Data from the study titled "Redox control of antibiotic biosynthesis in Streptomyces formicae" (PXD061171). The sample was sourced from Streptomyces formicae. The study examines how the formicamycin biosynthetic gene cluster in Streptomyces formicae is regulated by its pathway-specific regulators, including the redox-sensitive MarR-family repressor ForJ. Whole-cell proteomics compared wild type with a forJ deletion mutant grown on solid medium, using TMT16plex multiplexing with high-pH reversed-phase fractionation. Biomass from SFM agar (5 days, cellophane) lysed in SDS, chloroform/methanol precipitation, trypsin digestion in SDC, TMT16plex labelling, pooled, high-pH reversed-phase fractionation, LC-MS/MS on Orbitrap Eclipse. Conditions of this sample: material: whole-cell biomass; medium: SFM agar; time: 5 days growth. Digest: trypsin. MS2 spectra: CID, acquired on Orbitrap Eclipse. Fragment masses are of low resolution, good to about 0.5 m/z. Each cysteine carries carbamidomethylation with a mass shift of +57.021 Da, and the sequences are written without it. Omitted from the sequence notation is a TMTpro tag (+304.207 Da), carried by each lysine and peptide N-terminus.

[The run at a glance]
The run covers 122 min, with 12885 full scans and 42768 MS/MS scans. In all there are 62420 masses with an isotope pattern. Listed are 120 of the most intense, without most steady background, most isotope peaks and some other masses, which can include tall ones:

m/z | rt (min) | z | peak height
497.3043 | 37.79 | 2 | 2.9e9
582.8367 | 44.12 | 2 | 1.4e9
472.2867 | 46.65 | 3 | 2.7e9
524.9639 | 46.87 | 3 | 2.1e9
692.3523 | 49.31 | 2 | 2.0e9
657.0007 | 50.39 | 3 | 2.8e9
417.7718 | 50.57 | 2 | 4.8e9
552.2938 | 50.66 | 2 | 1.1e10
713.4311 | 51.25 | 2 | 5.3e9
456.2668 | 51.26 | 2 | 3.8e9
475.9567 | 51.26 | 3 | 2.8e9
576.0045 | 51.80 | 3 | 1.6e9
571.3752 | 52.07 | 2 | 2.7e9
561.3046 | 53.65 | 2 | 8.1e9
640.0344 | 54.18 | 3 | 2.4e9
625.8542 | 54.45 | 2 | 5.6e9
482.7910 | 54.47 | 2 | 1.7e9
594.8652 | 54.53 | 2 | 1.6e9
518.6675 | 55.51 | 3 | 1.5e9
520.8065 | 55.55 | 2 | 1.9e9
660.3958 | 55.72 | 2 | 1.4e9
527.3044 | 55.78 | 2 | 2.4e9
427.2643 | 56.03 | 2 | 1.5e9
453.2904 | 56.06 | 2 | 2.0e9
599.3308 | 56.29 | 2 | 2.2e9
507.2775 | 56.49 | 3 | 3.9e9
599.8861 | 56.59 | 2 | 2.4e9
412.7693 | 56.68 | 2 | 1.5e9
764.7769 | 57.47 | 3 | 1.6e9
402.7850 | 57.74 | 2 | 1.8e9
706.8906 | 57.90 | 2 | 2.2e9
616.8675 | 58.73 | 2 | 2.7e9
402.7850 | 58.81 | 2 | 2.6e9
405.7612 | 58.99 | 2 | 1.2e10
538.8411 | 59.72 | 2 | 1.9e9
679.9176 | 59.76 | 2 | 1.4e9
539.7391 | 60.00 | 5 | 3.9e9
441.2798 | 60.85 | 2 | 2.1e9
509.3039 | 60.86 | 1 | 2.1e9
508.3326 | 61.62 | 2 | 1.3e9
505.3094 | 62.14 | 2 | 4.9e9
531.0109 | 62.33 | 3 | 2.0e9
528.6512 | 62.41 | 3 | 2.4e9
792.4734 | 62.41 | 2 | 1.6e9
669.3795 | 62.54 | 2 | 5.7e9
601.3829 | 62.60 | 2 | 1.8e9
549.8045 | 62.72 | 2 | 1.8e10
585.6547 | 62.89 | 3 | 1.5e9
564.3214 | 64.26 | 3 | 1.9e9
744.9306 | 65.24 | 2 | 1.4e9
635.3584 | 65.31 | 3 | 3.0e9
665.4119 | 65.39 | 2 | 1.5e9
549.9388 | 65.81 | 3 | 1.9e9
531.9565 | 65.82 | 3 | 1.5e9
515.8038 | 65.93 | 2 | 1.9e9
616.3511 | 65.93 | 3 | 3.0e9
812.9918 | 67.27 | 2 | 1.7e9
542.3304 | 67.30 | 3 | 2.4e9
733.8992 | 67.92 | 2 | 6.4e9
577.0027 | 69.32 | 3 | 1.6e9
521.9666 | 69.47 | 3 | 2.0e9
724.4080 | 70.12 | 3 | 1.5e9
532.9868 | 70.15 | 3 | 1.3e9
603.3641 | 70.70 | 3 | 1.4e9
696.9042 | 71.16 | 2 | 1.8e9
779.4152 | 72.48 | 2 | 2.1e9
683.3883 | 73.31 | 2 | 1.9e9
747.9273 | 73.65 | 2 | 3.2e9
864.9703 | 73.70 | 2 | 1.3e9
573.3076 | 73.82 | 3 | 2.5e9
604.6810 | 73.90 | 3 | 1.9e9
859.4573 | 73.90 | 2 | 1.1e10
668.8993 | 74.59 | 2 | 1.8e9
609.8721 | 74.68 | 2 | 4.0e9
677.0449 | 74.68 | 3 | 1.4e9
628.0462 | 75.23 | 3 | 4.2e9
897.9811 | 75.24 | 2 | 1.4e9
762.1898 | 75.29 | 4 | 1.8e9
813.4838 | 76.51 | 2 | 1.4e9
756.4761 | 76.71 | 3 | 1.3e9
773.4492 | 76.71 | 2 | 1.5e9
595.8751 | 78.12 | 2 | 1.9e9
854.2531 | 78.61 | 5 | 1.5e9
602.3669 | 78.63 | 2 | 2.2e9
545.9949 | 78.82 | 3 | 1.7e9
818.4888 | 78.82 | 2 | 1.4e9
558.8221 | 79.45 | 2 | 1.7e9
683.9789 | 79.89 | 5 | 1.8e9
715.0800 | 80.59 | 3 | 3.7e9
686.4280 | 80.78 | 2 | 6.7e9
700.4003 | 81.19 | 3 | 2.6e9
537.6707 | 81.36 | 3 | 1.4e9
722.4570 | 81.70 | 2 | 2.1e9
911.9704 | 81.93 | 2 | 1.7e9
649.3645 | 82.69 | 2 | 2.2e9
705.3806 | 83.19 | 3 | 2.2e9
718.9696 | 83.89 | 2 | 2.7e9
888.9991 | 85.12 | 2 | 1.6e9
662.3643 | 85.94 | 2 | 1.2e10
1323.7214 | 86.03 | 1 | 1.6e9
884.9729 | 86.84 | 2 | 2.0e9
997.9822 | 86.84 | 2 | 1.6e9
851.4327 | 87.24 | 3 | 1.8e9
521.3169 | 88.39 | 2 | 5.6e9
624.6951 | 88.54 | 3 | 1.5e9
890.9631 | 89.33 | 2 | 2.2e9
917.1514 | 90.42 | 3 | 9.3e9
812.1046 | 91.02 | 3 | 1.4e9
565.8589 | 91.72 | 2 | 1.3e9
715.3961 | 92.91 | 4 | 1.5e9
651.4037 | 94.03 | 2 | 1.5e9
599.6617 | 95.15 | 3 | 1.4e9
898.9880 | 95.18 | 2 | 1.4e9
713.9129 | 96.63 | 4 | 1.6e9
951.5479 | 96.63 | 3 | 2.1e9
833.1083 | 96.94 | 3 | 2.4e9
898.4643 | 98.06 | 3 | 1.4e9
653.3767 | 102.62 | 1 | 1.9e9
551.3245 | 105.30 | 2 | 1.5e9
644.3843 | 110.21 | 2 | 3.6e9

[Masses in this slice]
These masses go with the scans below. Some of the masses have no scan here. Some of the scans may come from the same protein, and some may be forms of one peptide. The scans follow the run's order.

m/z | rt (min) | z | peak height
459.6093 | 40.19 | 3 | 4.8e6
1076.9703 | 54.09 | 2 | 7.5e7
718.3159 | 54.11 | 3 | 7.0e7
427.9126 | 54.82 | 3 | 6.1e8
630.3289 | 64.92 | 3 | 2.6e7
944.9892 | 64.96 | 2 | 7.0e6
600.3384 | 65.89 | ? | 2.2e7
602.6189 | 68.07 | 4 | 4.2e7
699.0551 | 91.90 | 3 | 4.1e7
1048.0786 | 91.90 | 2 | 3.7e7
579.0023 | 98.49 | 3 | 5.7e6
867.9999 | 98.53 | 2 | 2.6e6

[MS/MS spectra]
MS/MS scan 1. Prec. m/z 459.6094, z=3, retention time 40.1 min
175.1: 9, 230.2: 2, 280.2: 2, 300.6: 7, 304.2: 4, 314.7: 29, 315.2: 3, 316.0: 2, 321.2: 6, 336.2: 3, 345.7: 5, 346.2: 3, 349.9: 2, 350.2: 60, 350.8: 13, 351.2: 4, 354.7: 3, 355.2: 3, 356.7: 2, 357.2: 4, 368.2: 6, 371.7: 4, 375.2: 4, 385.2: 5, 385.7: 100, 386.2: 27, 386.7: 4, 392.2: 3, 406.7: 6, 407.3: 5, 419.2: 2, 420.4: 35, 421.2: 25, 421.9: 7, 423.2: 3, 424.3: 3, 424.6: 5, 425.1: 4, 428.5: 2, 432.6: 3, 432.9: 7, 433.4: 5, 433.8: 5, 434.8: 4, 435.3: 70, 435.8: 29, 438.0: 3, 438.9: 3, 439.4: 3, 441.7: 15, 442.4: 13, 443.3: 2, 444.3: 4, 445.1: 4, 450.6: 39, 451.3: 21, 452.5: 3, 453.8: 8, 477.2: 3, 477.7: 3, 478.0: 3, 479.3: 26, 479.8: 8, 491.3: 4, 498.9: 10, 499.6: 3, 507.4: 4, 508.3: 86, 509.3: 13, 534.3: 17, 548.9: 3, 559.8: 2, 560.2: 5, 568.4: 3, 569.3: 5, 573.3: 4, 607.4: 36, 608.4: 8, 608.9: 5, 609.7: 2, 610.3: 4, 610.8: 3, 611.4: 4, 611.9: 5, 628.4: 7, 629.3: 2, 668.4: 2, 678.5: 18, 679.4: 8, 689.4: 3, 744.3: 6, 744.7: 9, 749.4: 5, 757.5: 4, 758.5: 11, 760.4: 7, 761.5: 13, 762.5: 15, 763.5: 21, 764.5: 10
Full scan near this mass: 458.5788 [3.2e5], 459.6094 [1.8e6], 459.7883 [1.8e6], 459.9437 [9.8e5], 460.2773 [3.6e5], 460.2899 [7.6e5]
Possible sequences:
1. DAHAAVGK 0.99
Source protein: Zinc carboxypeptidase (KY5_5133c, A0A291QEK4)
Fragment annotation:
mz,ion
314.7,b3^2
350.2,b4^2
385.7,b5^2
392.2,a1
420.4,b1
435.3,b6^2
451.3,y1
452.5,y1 M+1
479.3,y7^2
508.3,y2
509.3,y2 M+1
607.4,y3
608.4,y3 M+1
628.4,b3
629.3,b3 M+1
678.5,y4
679.4,y4 M+1

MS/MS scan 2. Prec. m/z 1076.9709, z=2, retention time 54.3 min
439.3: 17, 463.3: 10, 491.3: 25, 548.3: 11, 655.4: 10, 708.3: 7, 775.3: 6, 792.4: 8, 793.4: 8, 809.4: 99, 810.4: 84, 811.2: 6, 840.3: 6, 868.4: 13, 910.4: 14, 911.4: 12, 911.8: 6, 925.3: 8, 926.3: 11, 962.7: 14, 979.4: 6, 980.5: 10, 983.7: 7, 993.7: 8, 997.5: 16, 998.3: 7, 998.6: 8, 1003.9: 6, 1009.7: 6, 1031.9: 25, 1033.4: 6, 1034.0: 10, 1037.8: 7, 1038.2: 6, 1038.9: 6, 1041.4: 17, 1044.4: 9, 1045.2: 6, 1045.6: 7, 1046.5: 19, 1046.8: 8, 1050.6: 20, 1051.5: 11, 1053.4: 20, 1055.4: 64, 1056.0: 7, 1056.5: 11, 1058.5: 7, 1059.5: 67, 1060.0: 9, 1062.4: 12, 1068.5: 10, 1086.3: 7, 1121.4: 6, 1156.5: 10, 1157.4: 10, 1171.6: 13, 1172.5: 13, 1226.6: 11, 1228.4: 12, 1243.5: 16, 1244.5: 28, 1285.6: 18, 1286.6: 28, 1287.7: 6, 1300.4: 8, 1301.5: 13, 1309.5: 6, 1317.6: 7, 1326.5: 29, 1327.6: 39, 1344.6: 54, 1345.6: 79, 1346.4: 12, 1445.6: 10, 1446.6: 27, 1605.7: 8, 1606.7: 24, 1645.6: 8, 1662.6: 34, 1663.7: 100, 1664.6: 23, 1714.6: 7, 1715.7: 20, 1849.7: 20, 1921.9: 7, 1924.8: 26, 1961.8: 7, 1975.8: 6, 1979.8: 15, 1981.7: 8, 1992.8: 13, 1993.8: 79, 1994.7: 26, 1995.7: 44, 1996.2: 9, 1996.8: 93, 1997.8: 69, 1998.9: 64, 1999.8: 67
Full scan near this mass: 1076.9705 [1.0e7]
Possible sequences:
1. WGCCGGSSSTPGSETYR 0.99
Source protein: Zinc carboxypeptidase (KY5_5133c, A0A291QEK4)
Fragment annotation:
mz,ion
439.3,y3
463.3,a1
491.3,b1
548.3,b2
655.4,y5
708.3,b3
792.4,y7-NH3
809.4,y7
840.3,a4
868.4,b4
910.4,y8
925.3,b5
979.4,y9-H2O
980.5,y9-NH3
997.5,y9
1041.4,a7
1156.5,b8
1171.6,y11
1228.4,y12
1243.5,b9
1285.6,y13
1326.5,b10-H2O
1344.6,b10
1445.6,y14
1605.7,y15
1645.6,y16-NH3
1662.6,y16
1714.6,b14
1961.8,b16-NH3

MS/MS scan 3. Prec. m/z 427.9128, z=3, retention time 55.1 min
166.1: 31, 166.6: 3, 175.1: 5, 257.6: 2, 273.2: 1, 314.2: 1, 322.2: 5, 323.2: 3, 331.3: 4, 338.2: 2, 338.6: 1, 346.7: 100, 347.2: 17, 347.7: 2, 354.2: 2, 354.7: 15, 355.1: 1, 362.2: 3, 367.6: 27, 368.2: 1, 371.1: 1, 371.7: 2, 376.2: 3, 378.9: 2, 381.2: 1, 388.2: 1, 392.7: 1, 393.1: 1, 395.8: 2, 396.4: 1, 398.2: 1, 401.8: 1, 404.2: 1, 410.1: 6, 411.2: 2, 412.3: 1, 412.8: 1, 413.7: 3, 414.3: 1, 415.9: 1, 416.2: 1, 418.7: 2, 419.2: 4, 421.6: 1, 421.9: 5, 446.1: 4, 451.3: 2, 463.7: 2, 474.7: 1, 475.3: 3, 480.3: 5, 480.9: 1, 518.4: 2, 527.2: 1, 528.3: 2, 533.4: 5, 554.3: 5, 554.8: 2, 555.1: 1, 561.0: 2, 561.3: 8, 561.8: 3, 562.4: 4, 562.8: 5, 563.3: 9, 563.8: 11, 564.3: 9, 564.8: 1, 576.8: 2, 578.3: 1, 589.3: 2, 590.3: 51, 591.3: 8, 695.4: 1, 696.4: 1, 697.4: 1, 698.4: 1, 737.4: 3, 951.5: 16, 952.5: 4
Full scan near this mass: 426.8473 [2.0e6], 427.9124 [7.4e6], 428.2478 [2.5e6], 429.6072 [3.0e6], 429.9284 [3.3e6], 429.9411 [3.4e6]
Possible sequences:
1. AVDFVDRR 0.99
Source protein: Pup--protein ligase (pafA, A0ABY3WNA6)
Fragment annotation:
mz,ion
166.1,y2^2
175.1,y1
331.3,y2
346.7,y5^2
376.2,b1
418.7,b5^2
446.1,y3
475.3,b2
528.3,y4-NH3
554.3,b7^2
590.3,b3
591.3,b3 M+1
737.4,b4
951.5,b6
952.5,b6 M+1

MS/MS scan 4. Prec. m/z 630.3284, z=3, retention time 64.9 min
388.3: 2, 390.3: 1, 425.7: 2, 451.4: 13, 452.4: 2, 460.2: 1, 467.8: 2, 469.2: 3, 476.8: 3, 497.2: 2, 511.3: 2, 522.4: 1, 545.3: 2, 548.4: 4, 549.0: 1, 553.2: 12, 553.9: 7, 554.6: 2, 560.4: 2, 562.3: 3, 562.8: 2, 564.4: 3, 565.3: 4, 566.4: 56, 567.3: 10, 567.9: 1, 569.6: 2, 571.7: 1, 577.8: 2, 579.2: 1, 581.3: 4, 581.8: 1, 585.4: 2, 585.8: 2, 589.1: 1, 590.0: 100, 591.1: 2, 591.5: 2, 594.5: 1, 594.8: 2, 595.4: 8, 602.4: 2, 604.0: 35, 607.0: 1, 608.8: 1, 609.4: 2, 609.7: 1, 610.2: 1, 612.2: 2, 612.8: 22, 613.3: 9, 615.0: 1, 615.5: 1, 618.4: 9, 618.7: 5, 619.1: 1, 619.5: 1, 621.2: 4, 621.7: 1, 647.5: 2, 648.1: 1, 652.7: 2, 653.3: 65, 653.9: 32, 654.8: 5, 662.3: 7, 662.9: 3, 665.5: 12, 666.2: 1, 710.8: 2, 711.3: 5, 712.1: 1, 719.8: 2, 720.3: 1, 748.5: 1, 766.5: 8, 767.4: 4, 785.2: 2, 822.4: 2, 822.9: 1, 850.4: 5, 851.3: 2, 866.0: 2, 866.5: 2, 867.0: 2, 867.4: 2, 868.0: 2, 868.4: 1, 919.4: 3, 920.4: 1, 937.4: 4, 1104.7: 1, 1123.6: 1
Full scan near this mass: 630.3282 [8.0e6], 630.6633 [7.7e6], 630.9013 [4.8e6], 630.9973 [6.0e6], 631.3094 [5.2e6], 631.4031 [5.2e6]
Possible sequences:
1. GCADAASWTVDK 0.99
Source protein: Putative integral membrane protein (KY5_3838, A0A291QBH4)
Fragment annotation:
mz,ion
425.7,b6^2
451.4,y1
452.4,y1 M+1
469.2,b7^2
476.8,y5^2
511.3,y6-H2O^2
548.4,y2-H2O
553.2,b8-H2O^2
562.3,b8^2
565.3,a3
566.4,y2
567.3,y2 M+1
604.0,b9-H2O^2
612.8,b9^2
653.3,b10-H2O^2
662.3,b10^2
665.5,y3
719.8,b11^2
766.5,y4
767.4,y4 M+1
850.4,b6
851.3,b6 M+1
919.4,b7-H2O
920.4,b7-H2O M+1
937.4,b7

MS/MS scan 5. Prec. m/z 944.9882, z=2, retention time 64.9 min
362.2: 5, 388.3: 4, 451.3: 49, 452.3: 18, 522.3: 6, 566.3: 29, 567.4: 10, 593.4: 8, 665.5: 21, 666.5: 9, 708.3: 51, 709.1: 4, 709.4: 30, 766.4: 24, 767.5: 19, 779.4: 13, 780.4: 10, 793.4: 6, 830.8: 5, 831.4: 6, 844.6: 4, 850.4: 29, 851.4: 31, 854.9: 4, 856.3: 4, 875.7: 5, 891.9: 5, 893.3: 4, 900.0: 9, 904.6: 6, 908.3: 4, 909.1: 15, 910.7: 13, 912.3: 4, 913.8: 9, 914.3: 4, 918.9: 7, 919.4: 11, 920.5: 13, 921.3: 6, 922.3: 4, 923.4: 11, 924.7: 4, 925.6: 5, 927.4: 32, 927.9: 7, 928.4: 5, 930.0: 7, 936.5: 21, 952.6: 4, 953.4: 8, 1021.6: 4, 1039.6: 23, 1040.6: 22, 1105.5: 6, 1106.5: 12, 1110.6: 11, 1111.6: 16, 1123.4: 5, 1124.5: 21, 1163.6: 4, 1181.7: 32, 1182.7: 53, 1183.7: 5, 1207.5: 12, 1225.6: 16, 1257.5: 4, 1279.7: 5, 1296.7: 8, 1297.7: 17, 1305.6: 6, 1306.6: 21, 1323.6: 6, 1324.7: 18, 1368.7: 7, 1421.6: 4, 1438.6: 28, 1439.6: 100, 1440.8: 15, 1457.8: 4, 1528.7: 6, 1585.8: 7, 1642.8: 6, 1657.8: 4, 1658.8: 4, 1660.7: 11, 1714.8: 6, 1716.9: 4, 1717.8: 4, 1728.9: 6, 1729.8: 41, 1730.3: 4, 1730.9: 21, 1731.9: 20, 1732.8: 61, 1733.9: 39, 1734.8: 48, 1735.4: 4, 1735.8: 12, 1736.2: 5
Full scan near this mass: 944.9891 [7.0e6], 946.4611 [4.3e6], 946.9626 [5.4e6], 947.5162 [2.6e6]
Same neutral mass as scan 4, in a different charge state and at about the same time. The peaks in common include scan 4's b6, y1, y2, y3 and y4.
Possible sequences:
1. GCADAASWTVDK 0.99
Source protein: Putative integral membrane protein (KY5_3838, A0A291QBH4)
Fragment annotation:
mz,ion
362.2,b1
451.3,y1
452.3,y1 M+1
522.3,b2
566.3,y2
567.4,y2 M+1
593.4,b3
665.5,y3
666.5,y3 M+1
708.3,b4
766.4,y4
779.4,b5
850.4,b6
919.4,b7-H2O
952.6,y5
1021.6,y6-H2O
1039.6,y6
1105.5,b8-H2O
1110.6,y7
1123.4,b8
1163.6,y8-H2O
1181.7,y8
1279.7,y9-NH3
1296.7,y9
1305.6,b10-H2O
1323.6,b10
1438.6,b11

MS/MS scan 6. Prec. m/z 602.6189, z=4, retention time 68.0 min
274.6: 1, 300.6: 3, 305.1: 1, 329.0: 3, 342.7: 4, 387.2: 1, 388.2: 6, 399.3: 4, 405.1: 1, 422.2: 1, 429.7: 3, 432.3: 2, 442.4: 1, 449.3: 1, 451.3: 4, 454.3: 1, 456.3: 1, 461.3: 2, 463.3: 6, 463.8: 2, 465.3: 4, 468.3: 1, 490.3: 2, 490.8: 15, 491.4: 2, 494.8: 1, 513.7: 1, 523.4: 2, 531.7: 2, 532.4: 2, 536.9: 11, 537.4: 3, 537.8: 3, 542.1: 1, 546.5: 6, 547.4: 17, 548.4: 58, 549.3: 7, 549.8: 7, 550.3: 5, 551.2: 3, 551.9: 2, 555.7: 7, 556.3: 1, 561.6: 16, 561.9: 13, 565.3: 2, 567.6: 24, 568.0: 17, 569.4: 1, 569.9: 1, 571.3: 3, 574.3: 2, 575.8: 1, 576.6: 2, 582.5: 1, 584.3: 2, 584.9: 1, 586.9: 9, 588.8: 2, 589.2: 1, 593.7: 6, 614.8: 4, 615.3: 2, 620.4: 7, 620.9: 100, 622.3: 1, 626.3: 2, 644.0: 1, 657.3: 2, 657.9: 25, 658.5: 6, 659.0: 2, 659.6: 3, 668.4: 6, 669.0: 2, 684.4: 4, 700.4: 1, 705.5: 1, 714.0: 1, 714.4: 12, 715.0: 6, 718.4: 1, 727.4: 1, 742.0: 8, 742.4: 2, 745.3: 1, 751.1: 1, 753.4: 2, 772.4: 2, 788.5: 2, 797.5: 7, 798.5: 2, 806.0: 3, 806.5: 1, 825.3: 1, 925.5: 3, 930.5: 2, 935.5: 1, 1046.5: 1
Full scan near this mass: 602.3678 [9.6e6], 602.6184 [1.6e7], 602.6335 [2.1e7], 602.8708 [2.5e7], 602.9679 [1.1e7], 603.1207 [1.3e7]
Possible sequences:
1. HEILQM[+15.9949]ELLKPK 0.99
Source protein: Iron-sulfur cluster assembly ATPase protein SufC (KY5_1843c, A0A291Q538)
Fragment annotation:
mz,ion
451.3,y1
490.8,y3^2
536.9,b6^2
547.4,y4^2
548.4,y2
549.3,y2 M+1
571.3,b2
620.9,b10^3
657.9,b8^2
684.4,b3
714.4,b9^2
742.0,y7^2
797.5,b4
798.5,b4 M+1
806.0,y8^2
925.5,b5

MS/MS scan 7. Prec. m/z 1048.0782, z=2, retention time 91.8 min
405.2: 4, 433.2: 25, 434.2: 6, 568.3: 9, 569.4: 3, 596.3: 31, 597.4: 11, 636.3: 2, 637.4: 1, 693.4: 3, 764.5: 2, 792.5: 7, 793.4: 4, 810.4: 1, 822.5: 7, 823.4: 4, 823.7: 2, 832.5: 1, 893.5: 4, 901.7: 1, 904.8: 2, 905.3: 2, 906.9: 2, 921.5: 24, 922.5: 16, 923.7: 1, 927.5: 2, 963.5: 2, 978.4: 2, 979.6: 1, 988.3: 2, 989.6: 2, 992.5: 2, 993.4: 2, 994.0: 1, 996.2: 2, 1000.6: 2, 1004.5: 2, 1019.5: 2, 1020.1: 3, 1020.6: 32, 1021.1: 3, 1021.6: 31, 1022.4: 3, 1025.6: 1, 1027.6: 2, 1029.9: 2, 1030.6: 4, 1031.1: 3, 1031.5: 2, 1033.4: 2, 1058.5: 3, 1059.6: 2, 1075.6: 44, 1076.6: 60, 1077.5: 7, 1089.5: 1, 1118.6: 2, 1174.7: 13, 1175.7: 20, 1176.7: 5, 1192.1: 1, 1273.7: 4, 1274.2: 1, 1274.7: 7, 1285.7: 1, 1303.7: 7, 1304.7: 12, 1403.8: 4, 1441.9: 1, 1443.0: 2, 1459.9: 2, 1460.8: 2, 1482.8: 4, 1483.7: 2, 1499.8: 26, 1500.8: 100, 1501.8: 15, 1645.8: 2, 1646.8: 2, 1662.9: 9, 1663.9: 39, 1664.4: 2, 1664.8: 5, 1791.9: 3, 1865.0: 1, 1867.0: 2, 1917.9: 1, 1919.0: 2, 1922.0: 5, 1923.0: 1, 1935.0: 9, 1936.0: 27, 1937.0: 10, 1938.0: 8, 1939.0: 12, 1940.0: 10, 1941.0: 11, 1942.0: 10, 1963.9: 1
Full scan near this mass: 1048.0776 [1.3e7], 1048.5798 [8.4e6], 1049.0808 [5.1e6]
Possible sequences:
1. QYPVEVPGVSVSNFLR 0.99
Source protein: Iron-sulfur cluster assembly ATPase protein SufC (KY5_1843c, A0A291Q538)
Fragment annotation:
mz,ion
405.2,a1
433.2,b1
434.2,b1 M+1
568.3,a2
596.3,b2
597.4,b2 M+1
636.3,y5
693.4,b3
792.5,b4
793.4,b4 M+1
822.5,y7
823.4,y7 M+1
893.5,a5
921.5,b5 or y8
978.4,y9
979.6,y9 M+1
992.5,a6
1020.6,b6
1075.6,y10
1174.7,y11
1273.7,b9
1303.7,y12
1441.9,b11-H2O
1459.9,b11
1460.8,b11 M+1
1482.8,y14-NH3
1483.7,y14-NH3 M+1
1499.8,y14
1662.9,y15

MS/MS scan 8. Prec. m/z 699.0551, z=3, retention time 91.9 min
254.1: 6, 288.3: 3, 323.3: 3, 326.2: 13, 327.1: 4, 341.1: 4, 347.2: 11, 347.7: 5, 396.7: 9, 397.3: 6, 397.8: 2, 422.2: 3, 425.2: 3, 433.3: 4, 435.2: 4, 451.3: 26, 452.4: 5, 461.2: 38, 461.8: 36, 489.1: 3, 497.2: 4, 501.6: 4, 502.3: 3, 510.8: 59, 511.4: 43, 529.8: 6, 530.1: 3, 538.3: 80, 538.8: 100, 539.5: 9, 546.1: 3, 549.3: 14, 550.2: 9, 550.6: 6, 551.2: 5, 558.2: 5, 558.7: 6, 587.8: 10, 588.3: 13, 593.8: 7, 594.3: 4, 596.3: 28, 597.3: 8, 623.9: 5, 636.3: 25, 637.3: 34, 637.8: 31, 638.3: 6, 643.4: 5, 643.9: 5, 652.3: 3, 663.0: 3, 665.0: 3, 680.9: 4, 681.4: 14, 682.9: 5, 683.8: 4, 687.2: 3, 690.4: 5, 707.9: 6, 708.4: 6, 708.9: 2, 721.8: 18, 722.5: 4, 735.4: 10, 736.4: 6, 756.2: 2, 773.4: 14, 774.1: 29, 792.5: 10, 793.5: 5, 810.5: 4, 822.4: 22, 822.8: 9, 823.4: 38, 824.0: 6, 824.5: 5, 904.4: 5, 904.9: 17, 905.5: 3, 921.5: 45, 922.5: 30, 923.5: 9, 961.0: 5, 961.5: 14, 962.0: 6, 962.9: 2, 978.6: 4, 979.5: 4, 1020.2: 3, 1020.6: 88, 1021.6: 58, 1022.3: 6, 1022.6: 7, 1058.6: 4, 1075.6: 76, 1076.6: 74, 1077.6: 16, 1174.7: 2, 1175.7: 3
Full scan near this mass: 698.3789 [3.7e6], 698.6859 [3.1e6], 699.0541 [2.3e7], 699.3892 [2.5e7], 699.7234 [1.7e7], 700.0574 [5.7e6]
Same neutral mass as scan 7, at another charge and at about the same time. Recurring here: scan 7's b1, b2, b4, b6, y5, y7, y9 and y10.
Possible sequences:
1. QYPVEVPGVSVSNFLR 0.99
Source protein: Iron-sulfur cluster assembly ATPase protein SufC (KY5_1843c, A0A291Q538)
Fragment annotation:
mz,ion
288.3,y2
347.2,b3^2
396.7,b4^2
433.3,b1
435.2,y3
461.2,y8^2
510.8,b6^2
538.3,y10^2
549.3,y4
587.8,y11^2 or b8^2
596.3,b2
597.3,b2 M+1
636.3,y5
637.3,b9^2
652.3,y12^2
680.9,b10^2
735.4,y6
774.1,b12^2
792.5,b4
793.5,b4 M+1
822.4,y7
904.9,b14^2
921.5,y8 or b5
961.0,b15^2
978.6,y9
1020.6,b6
1021.6,b6 M+1
1075.6,y10

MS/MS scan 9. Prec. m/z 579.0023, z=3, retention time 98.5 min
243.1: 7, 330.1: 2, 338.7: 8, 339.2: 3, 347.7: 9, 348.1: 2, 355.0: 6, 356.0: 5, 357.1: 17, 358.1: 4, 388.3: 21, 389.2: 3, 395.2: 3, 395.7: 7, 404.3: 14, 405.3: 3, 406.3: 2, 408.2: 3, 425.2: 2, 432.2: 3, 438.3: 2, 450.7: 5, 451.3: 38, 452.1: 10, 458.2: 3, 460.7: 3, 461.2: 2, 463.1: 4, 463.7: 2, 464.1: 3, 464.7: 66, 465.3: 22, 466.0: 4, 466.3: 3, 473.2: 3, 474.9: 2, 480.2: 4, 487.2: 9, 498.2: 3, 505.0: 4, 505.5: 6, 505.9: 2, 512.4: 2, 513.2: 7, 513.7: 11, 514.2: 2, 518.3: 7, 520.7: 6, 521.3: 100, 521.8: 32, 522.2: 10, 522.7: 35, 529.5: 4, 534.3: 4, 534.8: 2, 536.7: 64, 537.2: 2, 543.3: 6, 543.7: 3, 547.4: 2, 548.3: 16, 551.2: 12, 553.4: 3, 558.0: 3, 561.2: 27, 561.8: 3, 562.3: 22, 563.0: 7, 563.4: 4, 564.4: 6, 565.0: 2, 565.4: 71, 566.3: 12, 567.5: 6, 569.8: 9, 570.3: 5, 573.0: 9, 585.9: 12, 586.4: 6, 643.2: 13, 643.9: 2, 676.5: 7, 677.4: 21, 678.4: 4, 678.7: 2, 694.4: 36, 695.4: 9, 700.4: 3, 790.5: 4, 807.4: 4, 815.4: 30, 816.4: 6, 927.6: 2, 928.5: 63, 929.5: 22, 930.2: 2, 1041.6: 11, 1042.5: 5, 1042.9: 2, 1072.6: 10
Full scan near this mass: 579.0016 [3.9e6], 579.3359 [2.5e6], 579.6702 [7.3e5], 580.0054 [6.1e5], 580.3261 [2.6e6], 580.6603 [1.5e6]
Possible sequences:
1. TFFDILENK 0.99
Source protein: Probable sugar-binding periplasmic protein (KY5_2800, A0A291Q8E0)
Fragment annotation:
mz,ion
347.7,y3^2
404.3,y4^2
451.3,y1
452.1,y1 M+1
464.7,b5^2
518.3,y6^2
521.3,b6^2
548.3,y2-NH3
565.4,y2
566.3,y2 M+1
573.0,precursor-H2O^3
585.9,b7^2
643.2,b8^2
677.4,y3-NH3
678.4,y3-NH3 M+1
694.4,y3
695.4,y3 M+1
700.4,b3
807.4,y4
815.4,b4
816.4,b4 M+1
928.5,b5
929.5,b5 M+1
1041.6,b6
1042.5,b6 M+1

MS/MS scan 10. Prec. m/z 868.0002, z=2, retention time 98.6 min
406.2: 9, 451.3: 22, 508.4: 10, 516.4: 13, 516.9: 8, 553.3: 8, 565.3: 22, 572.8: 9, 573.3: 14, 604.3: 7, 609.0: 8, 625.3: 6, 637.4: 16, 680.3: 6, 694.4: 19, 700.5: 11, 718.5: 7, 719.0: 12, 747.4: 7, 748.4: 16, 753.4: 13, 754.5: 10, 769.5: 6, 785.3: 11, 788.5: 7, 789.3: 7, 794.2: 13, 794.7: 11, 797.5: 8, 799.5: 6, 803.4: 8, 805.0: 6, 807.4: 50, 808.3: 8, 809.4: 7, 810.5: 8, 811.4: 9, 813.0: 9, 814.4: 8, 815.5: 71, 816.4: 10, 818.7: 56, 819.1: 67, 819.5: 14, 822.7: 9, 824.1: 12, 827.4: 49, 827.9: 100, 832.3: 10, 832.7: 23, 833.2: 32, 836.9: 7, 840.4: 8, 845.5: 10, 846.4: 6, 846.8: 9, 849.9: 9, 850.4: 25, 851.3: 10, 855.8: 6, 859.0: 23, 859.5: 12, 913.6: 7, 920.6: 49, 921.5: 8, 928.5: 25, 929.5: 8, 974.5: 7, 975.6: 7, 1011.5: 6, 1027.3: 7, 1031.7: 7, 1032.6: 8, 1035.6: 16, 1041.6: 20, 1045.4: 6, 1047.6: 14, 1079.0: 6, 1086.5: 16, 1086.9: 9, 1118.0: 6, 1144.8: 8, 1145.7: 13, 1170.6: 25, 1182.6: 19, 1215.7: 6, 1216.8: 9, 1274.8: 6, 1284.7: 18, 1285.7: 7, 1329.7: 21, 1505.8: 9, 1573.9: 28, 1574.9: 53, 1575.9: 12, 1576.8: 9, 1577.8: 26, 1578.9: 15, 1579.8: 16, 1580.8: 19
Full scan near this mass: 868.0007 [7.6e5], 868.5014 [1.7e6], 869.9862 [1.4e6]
Same neutral mass as scan 9, at another charge and at about the same time. Recurring here: that scan's b3, b4, b5, b6, y1, y2, y3 and y4.
Possible sequences:
1. TFFDILENK 0.99
Source protein: Probable sugar-binding periplasmic protein (KY5_2800, A0A291Q8E0)
Fragment annotation:
mz,ion
406.2,b1
451.3,y1
553.3,b2
565.3,y2
694.4,y3
700.5,b3
797.5,b4-H2O
807.4,y4
808.3,y4 M+1
815.5,b4
816.4,b4 M+1
859.0,precursor-H2O^2
920.6,y5
921.5,y5 M+1
928.5,b5
929.5,b5 M+1
1035.6,y6
1041.6,b6
1170.6,b7
1182.6,y7
1284.7,b8
1285.7,b8 M+1
1329.7,y8

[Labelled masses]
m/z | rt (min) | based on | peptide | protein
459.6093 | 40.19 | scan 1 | DAHAAVGK | Zinc carboxypeptidase (A0A291QEK4)
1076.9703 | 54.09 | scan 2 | WGCCGGSSSTPGSETYR | Zinc carboxypeptidase (A0A291QEK4)
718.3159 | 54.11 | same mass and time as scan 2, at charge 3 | WGCCGGSSSTPGSETYR | Zinc carboxypeptidase (A0A291QEK4)
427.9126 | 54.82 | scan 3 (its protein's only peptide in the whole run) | AVDFVDRR | pafA (rests on one peptide)
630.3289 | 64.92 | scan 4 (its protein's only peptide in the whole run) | GCADAASWTVDK | Putative integral membrane protein (A0A291QBH4) (rests on one peptide)
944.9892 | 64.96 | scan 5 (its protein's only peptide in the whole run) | GCADAASWTVDK | Putative integral membrane protein (A0A291QBH4) (rests on one peptide)
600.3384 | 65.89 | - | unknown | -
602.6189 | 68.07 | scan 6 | HEILQM[+15.9949]ELLKPK | Iron-sulfur cluster assembly ATPase protein SufC (A0A291Q538)
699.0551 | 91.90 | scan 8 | QYPVEVPGVSVSNFLR | Iron-sulfur cluster assembly ATPase protein SufC (A0A291Q538)
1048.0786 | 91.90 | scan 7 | QYPVEVPGVSVSNFLR | Iron-sulfur cluster assembly ATPase protein SufC (A0A291Q538)
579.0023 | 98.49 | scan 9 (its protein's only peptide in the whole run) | TFFDILENK | Probable sugar-binding periplasmic protein (A0A291Q8E0) (rests on one peptide)
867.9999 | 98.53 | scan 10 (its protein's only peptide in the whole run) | TFFDILENK | Probable sugar-binding periplasmic protein (A0A291Q8E0) (rests on one peptide)

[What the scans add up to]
- Scans 1 and 2: 2 peptides of Zinc carboxypeptidase (KY5_5133c, A0A291QEK4). These scans cover residues 270-286 and 348-355 of its 445 residues.
- Scans 6, 7 and 8: 2 peptides of Iron-sulfur cluster assembly ATPase protein SufC (KY5_1843c, A0A291Q538). These scans cover residues 91-106 and 156-167 of its 254 residues.